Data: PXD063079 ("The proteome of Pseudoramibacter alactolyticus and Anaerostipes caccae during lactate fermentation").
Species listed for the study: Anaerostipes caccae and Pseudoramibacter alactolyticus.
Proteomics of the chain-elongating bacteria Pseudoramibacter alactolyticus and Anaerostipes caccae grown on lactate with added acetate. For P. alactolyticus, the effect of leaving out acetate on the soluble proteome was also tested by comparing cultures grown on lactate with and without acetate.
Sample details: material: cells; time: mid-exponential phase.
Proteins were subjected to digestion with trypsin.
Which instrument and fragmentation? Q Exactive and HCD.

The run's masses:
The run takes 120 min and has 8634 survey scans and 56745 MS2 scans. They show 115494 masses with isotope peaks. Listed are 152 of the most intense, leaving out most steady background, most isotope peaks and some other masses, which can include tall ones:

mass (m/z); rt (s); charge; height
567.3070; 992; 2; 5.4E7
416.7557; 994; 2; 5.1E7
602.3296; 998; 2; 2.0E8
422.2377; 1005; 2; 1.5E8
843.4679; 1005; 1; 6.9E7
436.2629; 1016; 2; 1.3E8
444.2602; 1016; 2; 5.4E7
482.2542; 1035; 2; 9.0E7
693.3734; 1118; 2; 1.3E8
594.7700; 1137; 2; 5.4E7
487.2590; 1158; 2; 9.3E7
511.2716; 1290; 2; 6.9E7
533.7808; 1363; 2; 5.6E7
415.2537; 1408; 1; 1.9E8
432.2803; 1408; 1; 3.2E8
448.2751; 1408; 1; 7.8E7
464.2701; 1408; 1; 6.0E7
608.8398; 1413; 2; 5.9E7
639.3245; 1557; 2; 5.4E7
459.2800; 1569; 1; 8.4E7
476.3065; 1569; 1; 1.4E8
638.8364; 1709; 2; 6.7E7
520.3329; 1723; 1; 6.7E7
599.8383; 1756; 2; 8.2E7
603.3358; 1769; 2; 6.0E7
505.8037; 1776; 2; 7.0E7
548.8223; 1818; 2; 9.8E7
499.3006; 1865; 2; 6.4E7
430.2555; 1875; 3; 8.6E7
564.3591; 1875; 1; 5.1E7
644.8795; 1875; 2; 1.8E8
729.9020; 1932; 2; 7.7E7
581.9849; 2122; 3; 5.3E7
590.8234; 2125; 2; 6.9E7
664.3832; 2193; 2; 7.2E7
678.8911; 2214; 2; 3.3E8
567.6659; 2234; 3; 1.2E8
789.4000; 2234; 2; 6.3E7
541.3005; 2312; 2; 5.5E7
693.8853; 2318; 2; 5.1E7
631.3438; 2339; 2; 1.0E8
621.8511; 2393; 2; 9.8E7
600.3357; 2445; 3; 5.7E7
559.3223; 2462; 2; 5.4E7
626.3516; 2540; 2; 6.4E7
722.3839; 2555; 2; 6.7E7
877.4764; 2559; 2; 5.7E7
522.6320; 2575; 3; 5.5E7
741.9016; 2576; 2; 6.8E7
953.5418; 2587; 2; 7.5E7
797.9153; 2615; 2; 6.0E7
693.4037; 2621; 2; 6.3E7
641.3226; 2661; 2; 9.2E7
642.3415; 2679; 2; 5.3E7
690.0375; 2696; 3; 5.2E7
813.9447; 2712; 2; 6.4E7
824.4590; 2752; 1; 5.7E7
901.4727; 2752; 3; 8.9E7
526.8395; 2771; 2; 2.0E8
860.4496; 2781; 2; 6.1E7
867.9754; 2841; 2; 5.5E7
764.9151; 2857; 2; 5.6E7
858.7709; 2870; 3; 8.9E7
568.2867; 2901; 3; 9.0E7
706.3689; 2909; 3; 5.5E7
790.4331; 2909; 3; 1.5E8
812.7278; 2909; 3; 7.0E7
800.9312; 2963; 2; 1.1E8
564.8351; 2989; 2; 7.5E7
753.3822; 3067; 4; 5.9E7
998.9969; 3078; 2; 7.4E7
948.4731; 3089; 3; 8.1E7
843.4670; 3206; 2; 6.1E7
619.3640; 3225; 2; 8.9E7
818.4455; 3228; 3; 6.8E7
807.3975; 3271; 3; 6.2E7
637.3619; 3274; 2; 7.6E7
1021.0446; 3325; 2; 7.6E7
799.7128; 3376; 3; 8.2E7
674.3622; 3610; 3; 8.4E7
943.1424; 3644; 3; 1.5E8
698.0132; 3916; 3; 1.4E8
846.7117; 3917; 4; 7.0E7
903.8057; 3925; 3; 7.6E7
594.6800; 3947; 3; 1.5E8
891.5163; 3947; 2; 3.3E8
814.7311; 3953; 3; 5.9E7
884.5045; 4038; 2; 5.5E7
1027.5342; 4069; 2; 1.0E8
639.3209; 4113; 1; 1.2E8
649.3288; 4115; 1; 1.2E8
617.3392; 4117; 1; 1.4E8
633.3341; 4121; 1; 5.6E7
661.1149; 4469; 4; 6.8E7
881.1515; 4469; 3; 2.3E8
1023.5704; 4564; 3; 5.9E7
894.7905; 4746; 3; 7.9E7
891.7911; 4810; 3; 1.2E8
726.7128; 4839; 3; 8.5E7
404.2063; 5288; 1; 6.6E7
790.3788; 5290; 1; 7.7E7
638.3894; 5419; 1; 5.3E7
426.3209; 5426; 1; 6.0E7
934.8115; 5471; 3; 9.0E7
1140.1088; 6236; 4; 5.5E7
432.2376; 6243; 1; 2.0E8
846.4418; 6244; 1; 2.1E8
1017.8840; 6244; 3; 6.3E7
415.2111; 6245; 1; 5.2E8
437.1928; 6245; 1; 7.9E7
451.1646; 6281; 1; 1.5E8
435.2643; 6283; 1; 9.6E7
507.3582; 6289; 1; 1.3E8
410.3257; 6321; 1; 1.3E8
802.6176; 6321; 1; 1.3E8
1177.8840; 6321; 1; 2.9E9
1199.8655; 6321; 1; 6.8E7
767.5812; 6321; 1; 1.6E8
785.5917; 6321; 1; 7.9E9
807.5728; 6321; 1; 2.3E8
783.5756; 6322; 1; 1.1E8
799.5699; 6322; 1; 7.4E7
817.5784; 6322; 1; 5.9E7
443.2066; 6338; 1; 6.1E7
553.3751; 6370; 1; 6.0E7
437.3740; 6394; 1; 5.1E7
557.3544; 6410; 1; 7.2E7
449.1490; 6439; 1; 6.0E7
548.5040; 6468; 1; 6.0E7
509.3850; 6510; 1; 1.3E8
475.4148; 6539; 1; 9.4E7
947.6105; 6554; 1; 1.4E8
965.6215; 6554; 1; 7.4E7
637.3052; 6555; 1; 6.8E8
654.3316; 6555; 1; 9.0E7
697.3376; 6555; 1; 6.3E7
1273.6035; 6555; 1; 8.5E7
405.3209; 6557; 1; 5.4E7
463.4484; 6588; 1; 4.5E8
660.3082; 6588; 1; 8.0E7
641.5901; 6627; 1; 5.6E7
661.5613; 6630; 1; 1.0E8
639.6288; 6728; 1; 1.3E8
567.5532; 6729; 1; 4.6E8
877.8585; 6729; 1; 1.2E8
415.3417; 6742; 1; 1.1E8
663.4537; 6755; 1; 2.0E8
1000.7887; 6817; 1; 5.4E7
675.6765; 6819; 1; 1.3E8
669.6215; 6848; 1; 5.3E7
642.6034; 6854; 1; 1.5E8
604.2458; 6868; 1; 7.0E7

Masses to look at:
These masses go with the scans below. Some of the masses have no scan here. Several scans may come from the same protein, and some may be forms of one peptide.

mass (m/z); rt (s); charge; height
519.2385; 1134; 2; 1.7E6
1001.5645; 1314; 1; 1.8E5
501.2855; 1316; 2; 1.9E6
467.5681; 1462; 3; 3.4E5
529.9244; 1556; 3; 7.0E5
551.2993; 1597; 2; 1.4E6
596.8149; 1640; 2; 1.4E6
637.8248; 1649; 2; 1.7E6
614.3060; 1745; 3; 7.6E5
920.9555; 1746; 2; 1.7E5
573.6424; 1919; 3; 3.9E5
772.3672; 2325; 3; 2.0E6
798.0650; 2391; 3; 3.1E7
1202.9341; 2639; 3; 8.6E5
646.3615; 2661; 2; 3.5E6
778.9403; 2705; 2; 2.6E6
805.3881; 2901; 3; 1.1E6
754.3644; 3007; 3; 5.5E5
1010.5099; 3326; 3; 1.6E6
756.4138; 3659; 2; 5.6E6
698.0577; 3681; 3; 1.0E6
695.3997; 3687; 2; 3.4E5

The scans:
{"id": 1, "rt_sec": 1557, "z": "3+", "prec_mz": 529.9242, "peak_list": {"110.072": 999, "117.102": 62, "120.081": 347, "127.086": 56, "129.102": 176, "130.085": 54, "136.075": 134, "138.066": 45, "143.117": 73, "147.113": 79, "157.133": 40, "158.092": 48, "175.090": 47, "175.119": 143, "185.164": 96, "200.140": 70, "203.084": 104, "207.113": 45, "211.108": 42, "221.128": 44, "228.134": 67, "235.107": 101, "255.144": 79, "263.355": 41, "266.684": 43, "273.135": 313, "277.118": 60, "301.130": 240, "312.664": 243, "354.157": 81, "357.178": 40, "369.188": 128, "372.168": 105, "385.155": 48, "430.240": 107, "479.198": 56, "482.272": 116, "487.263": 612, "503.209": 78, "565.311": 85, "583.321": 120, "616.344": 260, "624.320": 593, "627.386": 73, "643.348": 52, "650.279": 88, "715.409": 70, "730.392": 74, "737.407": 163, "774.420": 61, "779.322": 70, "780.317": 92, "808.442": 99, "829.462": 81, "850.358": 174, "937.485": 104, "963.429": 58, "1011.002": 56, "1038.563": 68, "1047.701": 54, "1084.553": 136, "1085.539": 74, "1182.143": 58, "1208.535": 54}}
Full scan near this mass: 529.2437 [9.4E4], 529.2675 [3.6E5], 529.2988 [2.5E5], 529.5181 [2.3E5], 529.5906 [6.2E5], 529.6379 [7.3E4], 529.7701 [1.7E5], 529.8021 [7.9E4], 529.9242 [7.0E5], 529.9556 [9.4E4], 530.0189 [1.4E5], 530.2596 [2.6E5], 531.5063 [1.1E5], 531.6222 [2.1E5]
Possible sequences:
#1 HYAMFEAIHGSAPR at M+1, 99%
Marked peaks: 110.072 imm H, 120.081 imm F, 136.075 imm Y, 158.092 y1-NH3, 175.090 internal AM-CO, 175.119 y1, 203.084 internal AM, 207.113 y4-NH3++, 235.107 internal YA, 255.144 y2-NH3, 273.135 a2, 277.118 internal FE, 301.130 b2, 312.664 y6++, 354.157 b3-H2O, 372.168 b3, 430.240 y4, 479.198 internal AMFE, 487.263 y5, 503.209 b4, 624.320 y6, 650.279 b5, 737.407 y7, 779.322 b6, 808.442 y8, 850.358 b7, 937.485 y9, 963.429 b8, 1084.553 y10

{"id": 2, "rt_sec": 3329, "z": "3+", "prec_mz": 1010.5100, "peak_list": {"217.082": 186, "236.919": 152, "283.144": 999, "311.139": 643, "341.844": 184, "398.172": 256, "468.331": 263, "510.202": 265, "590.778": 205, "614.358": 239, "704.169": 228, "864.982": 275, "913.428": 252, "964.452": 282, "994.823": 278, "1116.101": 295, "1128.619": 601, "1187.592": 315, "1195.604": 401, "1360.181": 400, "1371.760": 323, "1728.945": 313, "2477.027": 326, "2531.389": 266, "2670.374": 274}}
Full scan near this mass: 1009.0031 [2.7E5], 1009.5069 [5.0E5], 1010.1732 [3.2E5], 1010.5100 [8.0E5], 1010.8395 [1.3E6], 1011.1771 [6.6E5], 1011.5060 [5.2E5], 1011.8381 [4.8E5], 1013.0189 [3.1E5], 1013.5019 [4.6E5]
Possible sequences:
#1 FYSEIC(+57.02)LMEQPFIKDPDKSINDLVK, 90%
Marked peaks: 217.082 internal SE, 283.144 a2, 311.139 b2, 398.172 b3, 864.982 y15++, 913.428 b7, 1128.619 y10, 1195.604 y20++, 1360.181 y23++, 1371.760 y12, 1728.945 y15

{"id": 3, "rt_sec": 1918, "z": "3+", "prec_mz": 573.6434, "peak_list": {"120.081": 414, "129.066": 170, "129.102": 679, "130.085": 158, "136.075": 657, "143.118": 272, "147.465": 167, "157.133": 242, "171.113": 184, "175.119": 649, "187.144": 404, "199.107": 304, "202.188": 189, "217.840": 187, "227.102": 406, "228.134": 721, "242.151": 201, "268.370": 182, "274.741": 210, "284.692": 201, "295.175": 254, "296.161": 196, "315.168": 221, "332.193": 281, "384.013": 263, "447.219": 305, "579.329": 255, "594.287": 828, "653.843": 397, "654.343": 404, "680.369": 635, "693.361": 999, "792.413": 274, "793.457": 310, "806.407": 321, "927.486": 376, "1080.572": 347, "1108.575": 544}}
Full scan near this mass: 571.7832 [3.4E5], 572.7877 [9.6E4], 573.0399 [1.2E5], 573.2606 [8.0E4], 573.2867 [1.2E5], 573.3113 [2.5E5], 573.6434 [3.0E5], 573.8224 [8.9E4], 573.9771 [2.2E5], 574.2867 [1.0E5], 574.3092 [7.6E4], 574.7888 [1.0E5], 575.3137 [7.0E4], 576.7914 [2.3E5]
Possible sequences: unassigned

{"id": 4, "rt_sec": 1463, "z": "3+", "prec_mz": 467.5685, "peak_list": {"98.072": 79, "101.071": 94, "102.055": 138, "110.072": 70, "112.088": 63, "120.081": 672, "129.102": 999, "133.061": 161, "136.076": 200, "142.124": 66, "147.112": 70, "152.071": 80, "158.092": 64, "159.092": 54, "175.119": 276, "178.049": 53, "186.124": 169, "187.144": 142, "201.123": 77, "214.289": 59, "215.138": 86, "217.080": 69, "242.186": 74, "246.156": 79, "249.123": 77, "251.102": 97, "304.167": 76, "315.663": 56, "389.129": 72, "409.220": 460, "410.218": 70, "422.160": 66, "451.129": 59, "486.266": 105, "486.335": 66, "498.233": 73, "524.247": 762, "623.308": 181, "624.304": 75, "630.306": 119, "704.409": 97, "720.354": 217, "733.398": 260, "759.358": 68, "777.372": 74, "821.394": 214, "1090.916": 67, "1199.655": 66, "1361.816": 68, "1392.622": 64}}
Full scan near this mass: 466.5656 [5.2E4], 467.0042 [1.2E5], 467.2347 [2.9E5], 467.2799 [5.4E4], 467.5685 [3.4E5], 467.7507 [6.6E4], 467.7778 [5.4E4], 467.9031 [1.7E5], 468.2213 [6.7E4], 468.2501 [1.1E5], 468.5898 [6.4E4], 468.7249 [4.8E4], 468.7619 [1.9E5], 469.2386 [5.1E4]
Possible sequences:
#1 LKSEGDFVDYAR at M+1, 98%
Marked peaks: 102.055 imm E, 112.088 imm R-NH3, 120.081 imm F, 136.076 imm Y, 158.092 y1-NH3, 175.119 y1, 217.080 internal SE, 242.186 b2, 246.156 y2, 389.129 internal SEGD, 409.220 y3, 524.247 y4, 623.308 y5, 630.306 b6, 777.372 b7

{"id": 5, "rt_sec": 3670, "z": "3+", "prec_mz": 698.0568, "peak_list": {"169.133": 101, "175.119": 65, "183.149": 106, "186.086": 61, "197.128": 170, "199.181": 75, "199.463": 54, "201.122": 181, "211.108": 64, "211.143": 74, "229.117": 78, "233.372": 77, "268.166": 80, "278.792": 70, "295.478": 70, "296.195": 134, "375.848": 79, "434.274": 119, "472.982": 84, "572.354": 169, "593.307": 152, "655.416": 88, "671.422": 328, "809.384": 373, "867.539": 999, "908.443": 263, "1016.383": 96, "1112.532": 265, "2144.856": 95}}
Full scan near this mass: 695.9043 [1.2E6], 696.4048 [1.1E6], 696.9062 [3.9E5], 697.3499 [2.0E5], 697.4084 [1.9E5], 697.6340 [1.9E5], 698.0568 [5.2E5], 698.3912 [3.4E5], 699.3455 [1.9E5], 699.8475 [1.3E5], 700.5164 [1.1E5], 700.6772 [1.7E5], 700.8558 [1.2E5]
Possible sequences:
#1 HVENITDVFGLPVVVAINR, 90%
Marked peaks: 169.133 internal PV-CO, 175.119 y1, 183.149 internal LP-CO, 197.128 internal PV, 201.122 internal VE-CO, 211.108 internal VE-H2O, 211.143 internal LP, 229.117 internal VE, 268.166 internal GLP, 296.195 internal PVV, 434.274 y8++, 572.354 y5, 593.307 b5, 671.422 y6, 809.384 b7, 867.539 y8, 908.443 b8, 1112.532 b10

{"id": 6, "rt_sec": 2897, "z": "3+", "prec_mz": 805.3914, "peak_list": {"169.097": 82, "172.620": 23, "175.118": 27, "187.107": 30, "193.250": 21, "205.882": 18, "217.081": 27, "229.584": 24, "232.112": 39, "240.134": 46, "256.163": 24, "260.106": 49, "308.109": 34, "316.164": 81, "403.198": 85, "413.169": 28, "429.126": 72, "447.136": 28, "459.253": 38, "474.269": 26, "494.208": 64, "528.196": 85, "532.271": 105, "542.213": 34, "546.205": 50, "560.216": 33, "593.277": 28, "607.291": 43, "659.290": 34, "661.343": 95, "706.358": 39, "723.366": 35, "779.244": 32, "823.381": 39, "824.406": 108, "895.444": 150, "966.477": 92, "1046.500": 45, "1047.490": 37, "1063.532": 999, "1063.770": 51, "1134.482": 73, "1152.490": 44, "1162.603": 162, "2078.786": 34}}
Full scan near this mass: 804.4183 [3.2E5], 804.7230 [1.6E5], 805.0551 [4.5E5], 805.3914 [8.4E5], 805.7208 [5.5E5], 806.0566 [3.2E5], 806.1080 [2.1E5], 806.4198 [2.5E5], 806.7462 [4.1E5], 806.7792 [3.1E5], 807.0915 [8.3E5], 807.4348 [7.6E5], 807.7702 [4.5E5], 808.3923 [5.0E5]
Possible sequences:
#1 VSFC(+57.02)VIDDDTVVPAAYTTHFR at M+1, 99%
Marked peaks: 169.097 b2-H2O, 175.118 y1, 187.107 b2, 217.081 internal DT, 232.112 internal C(+57.02)V-CO, 240.134 internal PAA, 260.106 internal C(+57.02)V, 308.109 internal FC(+57.02), 316.164 b3-H2O, 403.198 internal PAAY, 447.136 internal DDDT, 494.208 b4, 532.271 y9++, 593.277 b5, 661.343 y5, 706.358 b6, 824.406 y6, 895.444 y7, 966.477 y8, 1063.532 y9, 1134.482 b10-H2O, 1152.490 b10, 1162.603 y10

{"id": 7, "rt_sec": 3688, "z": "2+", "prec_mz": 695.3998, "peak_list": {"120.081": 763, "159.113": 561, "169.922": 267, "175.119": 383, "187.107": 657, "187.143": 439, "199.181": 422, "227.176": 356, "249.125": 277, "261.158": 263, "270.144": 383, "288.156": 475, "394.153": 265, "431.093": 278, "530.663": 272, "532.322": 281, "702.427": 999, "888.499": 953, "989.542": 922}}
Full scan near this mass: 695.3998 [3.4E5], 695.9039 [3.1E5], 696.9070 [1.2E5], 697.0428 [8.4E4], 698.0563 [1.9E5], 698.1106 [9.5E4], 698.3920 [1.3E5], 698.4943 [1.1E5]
Possible sequences:
#1 SVTITWGLPFIR, 99%
Marked peaks: 120.081 imm F, 159.113 a2, 175.119 y1, 187.107 b2, 261.158 internal FI, 270.144 b3-H2O, 288.156 b3, 532.322 y4, 702.427 y6, 888.499 y7, 989.542 y8

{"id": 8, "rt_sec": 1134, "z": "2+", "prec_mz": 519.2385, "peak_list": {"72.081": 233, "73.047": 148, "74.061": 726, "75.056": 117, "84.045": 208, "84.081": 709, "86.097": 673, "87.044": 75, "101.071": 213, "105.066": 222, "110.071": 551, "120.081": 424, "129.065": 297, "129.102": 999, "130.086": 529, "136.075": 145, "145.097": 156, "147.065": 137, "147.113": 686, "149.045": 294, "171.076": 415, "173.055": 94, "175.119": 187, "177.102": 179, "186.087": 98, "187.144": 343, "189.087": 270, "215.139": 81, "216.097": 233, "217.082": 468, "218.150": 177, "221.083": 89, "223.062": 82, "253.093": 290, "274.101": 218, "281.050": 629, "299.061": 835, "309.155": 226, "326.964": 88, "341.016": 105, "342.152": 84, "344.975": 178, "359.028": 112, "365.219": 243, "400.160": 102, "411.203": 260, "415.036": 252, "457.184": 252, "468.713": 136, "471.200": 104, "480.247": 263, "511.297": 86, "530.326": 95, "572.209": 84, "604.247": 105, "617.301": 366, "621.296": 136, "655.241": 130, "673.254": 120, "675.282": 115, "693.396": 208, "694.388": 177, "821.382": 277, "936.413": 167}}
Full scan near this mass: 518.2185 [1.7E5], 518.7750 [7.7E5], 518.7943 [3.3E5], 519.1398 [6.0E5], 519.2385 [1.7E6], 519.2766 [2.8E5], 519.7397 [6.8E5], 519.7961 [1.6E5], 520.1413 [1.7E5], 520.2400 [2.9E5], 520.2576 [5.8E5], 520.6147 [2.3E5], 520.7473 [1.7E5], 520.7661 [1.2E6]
Possible sequences:
#1 TDGFHDFAK, 99%
Marked peaks: 74.061 a1, 84.081 imm K-NH3, 110.071 imm H, 120.081 imm F, 129.102 y1-H2O, 130.086 y1-NH3, 147.113 y1, 189.087 a2, 217.082 b2, 218.150 y2, 274.101 b3, 309.155 y5++, 365.219 y3, 400.160 internal FHD, 411.203 y7++, 457.184 internal DGFH, 468.713 y8++, 471.200 internal HDFA, 480.247 y4, 617.301 y5, 655.241 b6-H2O, 673.254 b6, 821.382 y7, 936.413 y8

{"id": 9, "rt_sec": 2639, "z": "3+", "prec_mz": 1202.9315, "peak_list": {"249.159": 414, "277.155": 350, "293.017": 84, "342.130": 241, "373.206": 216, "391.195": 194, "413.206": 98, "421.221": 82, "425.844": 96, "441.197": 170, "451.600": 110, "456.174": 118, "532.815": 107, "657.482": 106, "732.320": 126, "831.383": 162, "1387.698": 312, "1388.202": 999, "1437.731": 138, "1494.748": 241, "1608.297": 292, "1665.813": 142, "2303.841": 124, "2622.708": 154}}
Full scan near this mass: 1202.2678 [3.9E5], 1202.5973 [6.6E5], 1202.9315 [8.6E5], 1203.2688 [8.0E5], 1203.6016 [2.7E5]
Possible sequences:
#1 YLNPEDVPAEEVEHEREILTIQAQNEGKPEK at M+2, 30%
#2 YLNPEDVPAEEVEHEREILTIQAQN(+0.98)EGKPEK at M+1, 20%
#3 YLNPEDVPAEEVEHEREILTIQAQ(+0.98)NEGKPEK at M+1, 5%
#4 YLNPEDVPAEEVEHEREILTIQ(+0.98)AQNEGKPEK at M+1, 5%
#5 anything else, 40%
Marked peaks under the best match: 249.159 a2, 277.155 b2, 342.130 internal PED, 373.206 y3, 391.195 b3, 441.197 internal PEDV, 456.174 internal NPED, 732.320 b6, 831.383 b7, 1387.698 y24++, 1388.202 y24++ isotope, 1494.748 y26++, 1608.297 b28-NH3++

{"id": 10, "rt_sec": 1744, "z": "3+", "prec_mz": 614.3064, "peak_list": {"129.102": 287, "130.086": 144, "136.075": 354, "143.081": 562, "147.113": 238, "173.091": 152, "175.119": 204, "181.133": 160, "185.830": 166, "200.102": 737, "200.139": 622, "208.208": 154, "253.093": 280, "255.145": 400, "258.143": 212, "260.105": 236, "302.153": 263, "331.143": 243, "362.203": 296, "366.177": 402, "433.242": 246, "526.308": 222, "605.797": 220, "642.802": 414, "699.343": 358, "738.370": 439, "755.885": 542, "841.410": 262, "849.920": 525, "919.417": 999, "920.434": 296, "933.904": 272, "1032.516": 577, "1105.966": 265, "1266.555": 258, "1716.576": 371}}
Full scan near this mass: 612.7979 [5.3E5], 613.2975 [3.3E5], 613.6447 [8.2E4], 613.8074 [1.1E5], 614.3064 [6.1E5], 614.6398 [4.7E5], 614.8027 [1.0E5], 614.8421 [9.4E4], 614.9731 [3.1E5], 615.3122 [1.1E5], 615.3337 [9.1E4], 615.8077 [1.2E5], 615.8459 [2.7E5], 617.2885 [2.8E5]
Possible sequences:
#1 AAGMLLDHIGYHEASQK, 99%
Marked peaks: 129.102 y1-H2O, 130.086 y1-NH3, 136.075 imm Y, 143.081 b2, 147.113 y1, 173.091 y3-NH3++, 200.102 b3, 253.093 internal DH, 258.143 y2-NH3, 260.105 internal AGM, 302.153 internal GML, 331.143 b4, 362.203 y3, 366.177 internal LDH, 433.242 y4, 642.802 y11++, 699.343 y6, 755.885 y13++, 841.410 y15-NH3++, 849.920 y15++, 919.417 y8, 1032.516 y9

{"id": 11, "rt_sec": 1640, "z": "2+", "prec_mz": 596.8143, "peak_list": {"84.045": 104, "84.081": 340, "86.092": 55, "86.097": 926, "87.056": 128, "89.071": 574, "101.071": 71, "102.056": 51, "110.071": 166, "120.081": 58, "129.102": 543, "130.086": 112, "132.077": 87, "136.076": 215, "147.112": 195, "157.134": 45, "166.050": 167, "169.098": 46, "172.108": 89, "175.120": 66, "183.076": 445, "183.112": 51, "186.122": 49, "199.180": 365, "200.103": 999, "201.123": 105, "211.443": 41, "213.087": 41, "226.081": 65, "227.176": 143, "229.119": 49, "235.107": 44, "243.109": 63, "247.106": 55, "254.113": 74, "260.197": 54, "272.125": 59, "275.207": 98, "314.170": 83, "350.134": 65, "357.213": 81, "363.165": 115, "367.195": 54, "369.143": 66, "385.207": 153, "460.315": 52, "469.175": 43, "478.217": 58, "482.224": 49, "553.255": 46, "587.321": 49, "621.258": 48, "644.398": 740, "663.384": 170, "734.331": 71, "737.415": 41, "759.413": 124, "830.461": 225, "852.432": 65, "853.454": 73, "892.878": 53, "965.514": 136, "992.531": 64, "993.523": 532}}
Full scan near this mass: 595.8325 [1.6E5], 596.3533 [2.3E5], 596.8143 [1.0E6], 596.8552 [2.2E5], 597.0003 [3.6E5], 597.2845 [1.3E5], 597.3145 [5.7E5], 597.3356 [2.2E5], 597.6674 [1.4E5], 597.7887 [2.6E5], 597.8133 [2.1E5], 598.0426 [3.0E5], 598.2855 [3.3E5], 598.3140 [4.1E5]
Possible sequences:
#1 AQYADPSSIIK, 99%
Marked peaks: 84.045 imm Q-NH3, 84.081 imm K-NH3, 86.097 imm L/I, 101.071 imm Q, 129.102 y1-H2O, 130.086 y1-NH3, 136.076 imm Y, 147.112 y1, 172.108 a2, 183.076 b2-NH3, 183.112 internal SI-H2O, 199.180 internal II-CO, 200.103 b2, 201.123 internal SI, 213.087 internal DP, 227.176 internal II, 235.107 internal YA, 254.113 internal PSS-H2O, 260.197 y2, 272.125 internal PSS, 350.134 internal YAD, 363.165 b3, 385.207 internal PSSI, 460.315 y4, 644.398 y6, 830.461 y8, 993.523 y9

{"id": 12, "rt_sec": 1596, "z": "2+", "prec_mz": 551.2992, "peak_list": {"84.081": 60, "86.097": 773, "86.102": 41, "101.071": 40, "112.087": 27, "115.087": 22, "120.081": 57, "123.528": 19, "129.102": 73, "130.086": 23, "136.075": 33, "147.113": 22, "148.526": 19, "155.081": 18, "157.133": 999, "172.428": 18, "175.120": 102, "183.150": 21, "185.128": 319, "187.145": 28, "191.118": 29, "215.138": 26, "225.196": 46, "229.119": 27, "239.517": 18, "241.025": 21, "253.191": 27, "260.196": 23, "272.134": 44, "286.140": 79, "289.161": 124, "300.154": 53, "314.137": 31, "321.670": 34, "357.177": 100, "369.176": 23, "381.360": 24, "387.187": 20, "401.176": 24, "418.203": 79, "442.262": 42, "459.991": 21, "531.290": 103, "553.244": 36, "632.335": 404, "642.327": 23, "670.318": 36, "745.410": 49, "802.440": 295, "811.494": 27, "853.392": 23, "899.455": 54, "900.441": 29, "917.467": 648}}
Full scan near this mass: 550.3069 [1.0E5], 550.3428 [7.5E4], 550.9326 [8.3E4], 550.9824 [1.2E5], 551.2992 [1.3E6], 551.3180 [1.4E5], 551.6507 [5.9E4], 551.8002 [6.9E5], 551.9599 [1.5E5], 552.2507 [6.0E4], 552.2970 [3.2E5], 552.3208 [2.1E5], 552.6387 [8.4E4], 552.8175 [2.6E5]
Possible sequences:
#1 AIDGLTIENR, 99%
Marked peaks: 86.097 imm L/I, 112.087 imm R-NH3, 157.133 a2, 175.120 y1, 185.128 b2, 187.145 internal LT-CO, 215.138 internal LT, 229.119 internal ID, 272.134 y2-NH3, 286.140 internal IDG, 289.161 y2, 300.154 b3, 357.177 b4, 387.187 internal DGLT, 401.176 y3-NH3, 418.203 y3, 531.290 y4, 632.335 y5, 745.410 y6, 802.440 y7, 899.455 y8-H2O, 900.441 y8-NH3, 917.467 y8

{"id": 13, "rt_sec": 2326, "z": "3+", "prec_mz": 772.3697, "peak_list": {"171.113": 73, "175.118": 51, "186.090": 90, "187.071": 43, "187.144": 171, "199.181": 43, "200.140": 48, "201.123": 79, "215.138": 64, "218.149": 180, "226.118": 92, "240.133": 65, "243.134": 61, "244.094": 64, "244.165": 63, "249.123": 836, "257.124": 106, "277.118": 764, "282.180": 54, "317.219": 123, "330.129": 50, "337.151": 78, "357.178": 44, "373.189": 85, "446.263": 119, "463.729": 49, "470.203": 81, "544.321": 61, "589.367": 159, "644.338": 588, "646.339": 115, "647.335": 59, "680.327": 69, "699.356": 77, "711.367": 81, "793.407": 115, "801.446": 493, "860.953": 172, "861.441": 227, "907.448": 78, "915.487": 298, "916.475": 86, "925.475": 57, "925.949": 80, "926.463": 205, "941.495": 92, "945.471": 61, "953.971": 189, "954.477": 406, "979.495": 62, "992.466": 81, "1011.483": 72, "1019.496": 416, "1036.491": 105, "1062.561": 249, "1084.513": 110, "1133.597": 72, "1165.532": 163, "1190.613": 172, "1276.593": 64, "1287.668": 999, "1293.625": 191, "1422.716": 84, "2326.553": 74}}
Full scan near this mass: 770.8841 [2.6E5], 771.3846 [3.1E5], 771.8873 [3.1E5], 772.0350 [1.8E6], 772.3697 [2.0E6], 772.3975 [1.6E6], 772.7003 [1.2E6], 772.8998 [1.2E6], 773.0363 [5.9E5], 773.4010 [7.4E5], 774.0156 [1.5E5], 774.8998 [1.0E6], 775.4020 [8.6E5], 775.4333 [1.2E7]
Possible sequences:
#1 FEMGEGLEKKEENFAEEVAK at M+1, 99%
Marked peaks: 171.113 internal GL, 187.071 internal GE, 200.140 y2-H2O, 201.123 y2-NH3, 215.138 internal LE-CO, 218.149 y2, 243.134 internal LE, 244.094 internal EN, 249.123 a2, 277.118 b2, 317.219 y3, 330.129 internal AEE, 357.178 internal GEGL, 446.263 y4, 646.339 y6, 711.367 y12++, 793.407 y7, 860.953 y15++, 907.448 y8, 916.475 y16-H2O++, 925.475 y16++, 945.471 y17-NH3++, 953.971 y17++, 954.477 y17++ isotope, 1019.496 y18++, 1036.491 y9, 1084.513 b19++, 1165.532 y10, 1276.593 y11-NH3, 1293.625 y11

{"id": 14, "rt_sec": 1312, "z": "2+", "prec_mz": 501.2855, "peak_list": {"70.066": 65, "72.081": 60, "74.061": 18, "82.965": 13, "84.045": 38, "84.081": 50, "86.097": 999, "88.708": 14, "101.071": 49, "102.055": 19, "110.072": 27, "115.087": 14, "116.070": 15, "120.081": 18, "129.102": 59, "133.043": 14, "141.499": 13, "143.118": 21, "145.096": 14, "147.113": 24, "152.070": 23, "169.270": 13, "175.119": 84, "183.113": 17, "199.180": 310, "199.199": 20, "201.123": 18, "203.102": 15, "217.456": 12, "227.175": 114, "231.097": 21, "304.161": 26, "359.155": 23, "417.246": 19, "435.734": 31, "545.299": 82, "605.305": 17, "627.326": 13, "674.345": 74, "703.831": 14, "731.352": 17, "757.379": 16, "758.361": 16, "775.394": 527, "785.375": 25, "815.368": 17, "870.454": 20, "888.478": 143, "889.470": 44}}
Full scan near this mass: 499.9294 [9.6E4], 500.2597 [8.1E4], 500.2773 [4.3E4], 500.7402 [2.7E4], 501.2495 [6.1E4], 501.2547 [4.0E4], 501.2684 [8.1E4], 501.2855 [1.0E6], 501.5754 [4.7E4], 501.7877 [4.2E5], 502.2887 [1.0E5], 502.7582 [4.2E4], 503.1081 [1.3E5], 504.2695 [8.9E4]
Possible sequences:
#1 ILTEQLER, 99%
Marked peaks: 74.061 imm T, 84.045 imm E-H2O, 86.097 imm L/I, 101.071 imm Q, 102.055 imm E, 175.119 y1, 199.180 a2, 203.102 internal TE-CO, 227.175 b2, 231.097 internal TE, 304.161 y2, 359.155 internal TEQ, 417.246 y3, 435.734 y7-H2O++, 545.299 y4, 674.345 y5, 757.379 y6-H2O, 758.361 y6-NH3, 775.394 y6, 888.478 y7

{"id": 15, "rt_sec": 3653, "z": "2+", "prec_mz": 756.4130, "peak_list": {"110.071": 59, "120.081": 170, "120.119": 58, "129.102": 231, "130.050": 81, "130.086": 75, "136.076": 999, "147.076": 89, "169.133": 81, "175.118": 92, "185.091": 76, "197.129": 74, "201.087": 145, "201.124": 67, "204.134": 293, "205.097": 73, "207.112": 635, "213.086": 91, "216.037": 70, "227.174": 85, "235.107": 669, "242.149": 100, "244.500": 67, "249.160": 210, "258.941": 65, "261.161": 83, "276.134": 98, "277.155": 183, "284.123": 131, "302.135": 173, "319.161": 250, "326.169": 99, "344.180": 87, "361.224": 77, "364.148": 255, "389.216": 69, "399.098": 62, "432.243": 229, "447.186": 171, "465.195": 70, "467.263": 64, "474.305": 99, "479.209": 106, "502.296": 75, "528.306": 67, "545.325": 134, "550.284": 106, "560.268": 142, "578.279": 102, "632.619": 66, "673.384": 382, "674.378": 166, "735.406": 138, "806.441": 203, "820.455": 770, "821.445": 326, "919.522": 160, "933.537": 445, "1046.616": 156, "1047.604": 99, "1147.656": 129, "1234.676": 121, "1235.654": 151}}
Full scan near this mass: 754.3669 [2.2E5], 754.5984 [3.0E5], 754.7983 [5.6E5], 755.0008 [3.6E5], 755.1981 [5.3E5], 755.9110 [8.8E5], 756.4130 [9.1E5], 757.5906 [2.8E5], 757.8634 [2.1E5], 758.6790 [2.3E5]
Possible sequences:
#1 YLSDLLAYVAVGAR at M+1, 80%
#2 anything else, 20%
Marked peaks: 136.076 imm Y, 175.118 y1, 249.160 a2, 277.155 b2, 479.209 b4, 674.378 y13++, 735.406 y7, 806.441 y8, 919.522 y9, 1147.656 y11, 1234.676 y12

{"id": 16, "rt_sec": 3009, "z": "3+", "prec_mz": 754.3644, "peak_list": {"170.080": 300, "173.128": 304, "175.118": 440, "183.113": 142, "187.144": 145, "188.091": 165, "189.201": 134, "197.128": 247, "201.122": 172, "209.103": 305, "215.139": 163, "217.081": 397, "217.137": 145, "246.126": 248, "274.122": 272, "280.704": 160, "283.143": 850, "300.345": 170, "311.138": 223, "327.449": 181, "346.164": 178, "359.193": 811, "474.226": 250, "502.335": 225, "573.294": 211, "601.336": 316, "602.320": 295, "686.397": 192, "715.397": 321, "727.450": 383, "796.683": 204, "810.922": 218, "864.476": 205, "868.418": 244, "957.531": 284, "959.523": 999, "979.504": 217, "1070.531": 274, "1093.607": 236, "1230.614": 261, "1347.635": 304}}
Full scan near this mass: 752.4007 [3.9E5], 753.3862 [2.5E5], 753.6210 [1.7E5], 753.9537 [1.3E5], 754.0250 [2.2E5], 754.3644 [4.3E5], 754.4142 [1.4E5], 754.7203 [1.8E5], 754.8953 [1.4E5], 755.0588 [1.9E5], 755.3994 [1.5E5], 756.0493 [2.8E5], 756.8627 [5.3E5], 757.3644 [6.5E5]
Possible sequences:
#1 FYSEIC(+57.02)LMEQPFIKDPDK at M+1, 90%
Marked peaks: 283.143 a2, 311.138 b2, 359.193 y3, 474.226 y4, 601.336 internal PFIKD, 602.320 y5, 715.397 y6, 959.523 y8, 1070.531 y9-NH3, 1347.635 y11

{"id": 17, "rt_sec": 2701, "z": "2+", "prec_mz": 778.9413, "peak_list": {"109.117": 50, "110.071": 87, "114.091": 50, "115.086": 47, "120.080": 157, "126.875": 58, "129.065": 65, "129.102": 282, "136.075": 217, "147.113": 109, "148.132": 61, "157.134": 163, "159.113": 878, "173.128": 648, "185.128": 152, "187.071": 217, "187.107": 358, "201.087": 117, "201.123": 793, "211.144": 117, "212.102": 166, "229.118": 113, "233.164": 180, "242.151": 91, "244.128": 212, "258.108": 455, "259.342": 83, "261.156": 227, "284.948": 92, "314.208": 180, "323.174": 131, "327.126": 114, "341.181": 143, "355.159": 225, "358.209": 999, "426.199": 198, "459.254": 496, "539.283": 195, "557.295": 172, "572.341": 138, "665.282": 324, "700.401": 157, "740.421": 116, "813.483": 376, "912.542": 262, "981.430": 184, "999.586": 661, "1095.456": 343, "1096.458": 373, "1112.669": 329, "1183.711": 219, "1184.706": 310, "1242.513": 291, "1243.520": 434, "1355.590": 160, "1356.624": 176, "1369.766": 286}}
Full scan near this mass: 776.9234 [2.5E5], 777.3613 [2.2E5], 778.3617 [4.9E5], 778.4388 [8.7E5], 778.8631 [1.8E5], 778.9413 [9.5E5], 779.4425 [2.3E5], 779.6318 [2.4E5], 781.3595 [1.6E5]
Possible sequences:
#1 SVGEALSVLQLTPNK at M+1, 99%
Marked peaks: 129.102 y1-H2O, 147.113 y1, 157.134 internal AL-CO, 159.113 a2, 173.128 internal LS-CO, 185.128 internal AL, 187.071 internal GE, 187.107 b2, 201.087 internal EA, 201.123 internal LS, 212.102 internal PN, 242.151 internal LQ, 244.128 b3, 258.108 internal GEA, 261.156 y2, 341.181 y3-NH3, 355.159 b4-H2O, 358.209 y3, 426.199 b5-H2O, 459.254 y4, 539.283 b6-H2O, 557.295 b6, 572.341 y5, 700.401 y6, 813.483 y7, 912.542 y8, 999.586 y9, 1112.669 y10, 1183.711 y11, 1184.706 y11 isotope, 1369.766 y13

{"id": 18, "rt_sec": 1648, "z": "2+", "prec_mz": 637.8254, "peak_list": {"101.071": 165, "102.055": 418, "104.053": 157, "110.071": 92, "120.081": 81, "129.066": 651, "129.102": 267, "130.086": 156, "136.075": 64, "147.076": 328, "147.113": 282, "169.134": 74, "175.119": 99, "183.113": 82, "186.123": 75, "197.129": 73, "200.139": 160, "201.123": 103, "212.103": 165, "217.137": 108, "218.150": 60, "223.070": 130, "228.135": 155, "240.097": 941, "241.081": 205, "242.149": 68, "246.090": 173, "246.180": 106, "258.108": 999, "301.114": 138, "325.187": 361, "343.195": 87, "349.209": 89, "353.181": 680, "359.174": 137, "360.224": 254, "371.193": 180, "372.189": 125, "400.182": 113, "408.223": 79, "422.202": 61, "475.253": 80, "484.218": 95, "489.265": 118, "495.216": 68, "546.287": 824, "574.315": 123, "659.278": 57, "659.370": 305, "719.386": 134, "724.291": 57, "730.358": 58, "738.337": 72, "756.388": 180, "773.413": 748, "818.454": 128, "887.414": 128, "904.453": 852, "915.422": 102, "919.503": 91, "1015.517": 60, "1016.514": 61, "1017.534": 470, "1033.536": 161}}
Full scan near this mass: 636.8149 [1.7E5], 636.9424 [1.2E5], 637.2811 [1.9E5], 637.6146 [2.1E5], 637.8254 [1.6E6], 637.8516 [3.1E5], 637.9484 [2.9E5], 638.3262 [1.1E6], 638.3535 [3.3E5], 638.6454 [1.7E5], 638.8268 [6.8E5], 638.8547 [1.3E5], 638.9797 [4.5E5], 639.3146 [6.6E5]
Possible sequences:
#1 EQIMNIGENVK, 99%
Marked peaks: 101.071 imm Q, 102.055 a1, 104.053 imm M, 129.102 y1-H2O, 130.086 y1-NH3, 147.113 y1, 200.139 internal NI-CO, 228.135 internal NI, 240.097 b2-H2O, 241.081 b2-NH3, 242.149 internal QI, 246.090 internal MN, 246.180 y2, 258.108 b2, 301.114 internal GEN, 343.195 a3, 353.181 b3-H2O, 359.174 internal IMN, 360.224 y3, 371.193 b3, 400.182 internal GENV, 484.218 b4-H2O, 489.265 y4, 546.287 y5, 659.370 y6, 756.388 y7-NH3, 773.413 y7, 904.453 y8, 915.422 b8, 1017.534 y9

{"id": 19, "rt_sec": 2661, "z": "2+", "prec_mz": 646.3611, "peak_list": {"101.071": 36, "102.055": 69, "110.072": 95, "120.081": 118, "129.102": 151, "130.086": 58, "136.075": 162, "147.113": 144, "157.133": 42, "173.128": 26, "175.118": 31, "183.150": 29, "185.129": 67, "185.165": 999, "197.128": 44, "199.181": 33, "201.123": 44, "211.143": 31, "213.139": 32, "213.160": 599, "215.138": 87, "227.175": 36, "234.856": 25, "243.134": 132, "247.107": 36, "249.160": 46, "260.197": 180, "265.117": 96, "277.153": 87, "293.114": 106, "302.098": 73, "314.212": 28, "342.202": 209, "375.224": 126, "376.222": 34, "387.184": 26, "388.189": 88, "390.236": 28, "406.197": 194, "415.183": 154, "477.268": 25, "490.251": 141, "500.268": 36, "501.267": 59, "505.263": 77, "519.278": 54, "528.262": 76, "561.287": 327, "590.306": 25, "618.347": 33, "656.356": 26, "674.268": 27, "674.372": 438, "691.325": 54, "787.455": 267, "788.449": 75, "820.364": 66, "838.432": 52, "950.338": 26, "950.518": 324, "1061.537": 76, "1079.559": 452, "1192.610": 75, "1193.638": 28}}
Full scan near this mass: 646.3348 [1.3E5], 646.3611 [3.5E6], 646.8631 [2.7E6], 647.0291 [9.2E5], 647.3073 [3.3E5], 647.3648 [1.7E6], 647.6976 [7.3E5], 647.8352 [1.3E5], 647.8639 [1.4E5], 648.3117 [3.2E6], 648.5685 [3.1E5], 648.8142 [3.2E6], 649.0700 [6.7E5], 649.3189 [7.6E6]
Possible sequences:
#1 VLEYLLADDIK, 99%
Marked peaks: 102.055 imm E, 129.102 y1-H2O, 130.086 y1-NH3, 136.075 imm Y, 147.113 y1, 157.133 internal LA-CO, 185.129 internal LA, 185.165 a2, 199.181 internal LL-CO, 213.160 b2, 215.138 internal LE-CO, 227.175 internal LL, 243.134 internal LE, 249.160 internal YL-CO, 260.197 y2, 265.117 internal EY-CO, 277.153 internal YL, 293.114 internal EY, 302.098 internal ADD, 342.202 b3, 375.224 y3, 388.189 internal LEY-H2O, 390.236 internal YLL, 406.197 internal LEY, 415.183 internal LADD, 477.268 a4, 490.251 y4, 505.263 b4, 519.278 internal LEYL, 561.287 y5, 618.347 b5, 656.356 y6-H2O, 674.372 y6, 787.455 y7, 950.518 y8, 1079.559 y9

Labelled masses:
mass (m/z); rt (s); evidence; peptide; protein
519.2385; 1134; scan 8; TDGFHDFAK; tsf
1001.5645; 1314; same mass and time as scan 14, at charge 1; ILTEQLER; Dehydrogenase, isocitrate/isopropylmalate family (E6MFI4)
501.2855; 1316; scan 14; ILTEQLER; Dehydrogenase, isocitrate/isopropylmalate family (E6MFI4)
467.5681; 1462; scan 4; LKSEGDFVDYAR at M+1; Dehydrogenase, isocitrate/isopropylmalate family (E6MFI4)
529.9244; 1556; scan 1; HYAMFEAIHGSAPR at M+1; Dehydrogenase, isocitrate/isopropylmalate family (E6MFI4)
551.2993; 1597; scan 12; AIDGLTIENR; Dehydrogenase, isocitrate/isopropylmalate family (E6MFI4)
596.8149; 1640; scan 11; AQYADPSSIIK; Dehydrogenase, isocitrate/isopropylmalate family (E6MFI4)
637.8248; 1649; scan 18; EQIMNIGENVK; tsf
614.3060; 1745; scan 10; AAGMLLDHIGYHEASQK; Dehydrogenase, isocitrate/isopropylmalate family (E6MFI4)
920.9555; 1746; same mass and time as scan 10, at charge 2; AAGMLLDHIGYHEASQK; Dehydrogenase, isocitrate/isopropylmalate family (E6MFI4)
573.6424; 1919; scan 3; unknown; -
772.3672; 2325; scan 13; FEMGEGLEKKEENFAEEVAK at M+1; tsf
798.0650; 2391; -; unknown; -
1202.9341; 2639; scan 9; YLNPEDVPAEEVEHEREILTIQAQNEGKPEK at M+2 (only a guess); tsf, if the peptide is right
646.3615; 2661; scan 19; VLEYLLADDIK; Dehydrogenase, isocitrate/isopropylmalate family (E6MFI4)
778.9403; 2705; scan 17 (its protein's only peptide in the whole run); SVGEALSVLQLTPNK at M+1; rplV (rests on one peptide)
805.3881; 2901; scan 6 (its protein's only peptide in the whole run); VSFC(+57.02)VIDDDTVVPAAYTTHFR at M+1; nimA (rests on one peptide)
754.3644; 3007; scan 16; FYSEIC(+57.02)LMEQPFIKDPDK at M+1; tsf
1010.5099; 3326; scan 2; FYSEIC(+57.02)LMEQPFIKDPDKSINDLVK; tsf
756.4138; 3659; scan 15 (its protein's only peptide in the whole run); YLSDLLAYVAVGAR at M+1 (uncertain); Phospho-2-dehydro-3-deoxyheptonate aldolase (E6MG61), if the peptide is right (rests on one peptide)
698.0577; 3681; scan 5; HVENITDVFGLPVVVAINR; fhs
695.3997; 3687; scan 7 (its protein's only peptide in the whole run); SVTITWGLPFIR; pdxA (rests on one peptide)

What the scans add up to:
- Scans 1, 4, 10, 11, 12, 14 and 19: 7 peptides of Dehydrogenase, isocitrate/isopropylmalate family (HMP0721_0767, E6MFI4). These scans cover residues 25-32, 36-47, 72-82, 90-99, 309-322 and 329-356 of its 407 residues.
- Scans 2, 8, 13, 16 and 18: 5 peptides of Elongation factor Ts (tsf, E6MFE2). These scans cover residues 87-95, 151-186 and 193-212 of its 216 residues. Scan 9 may belong here too.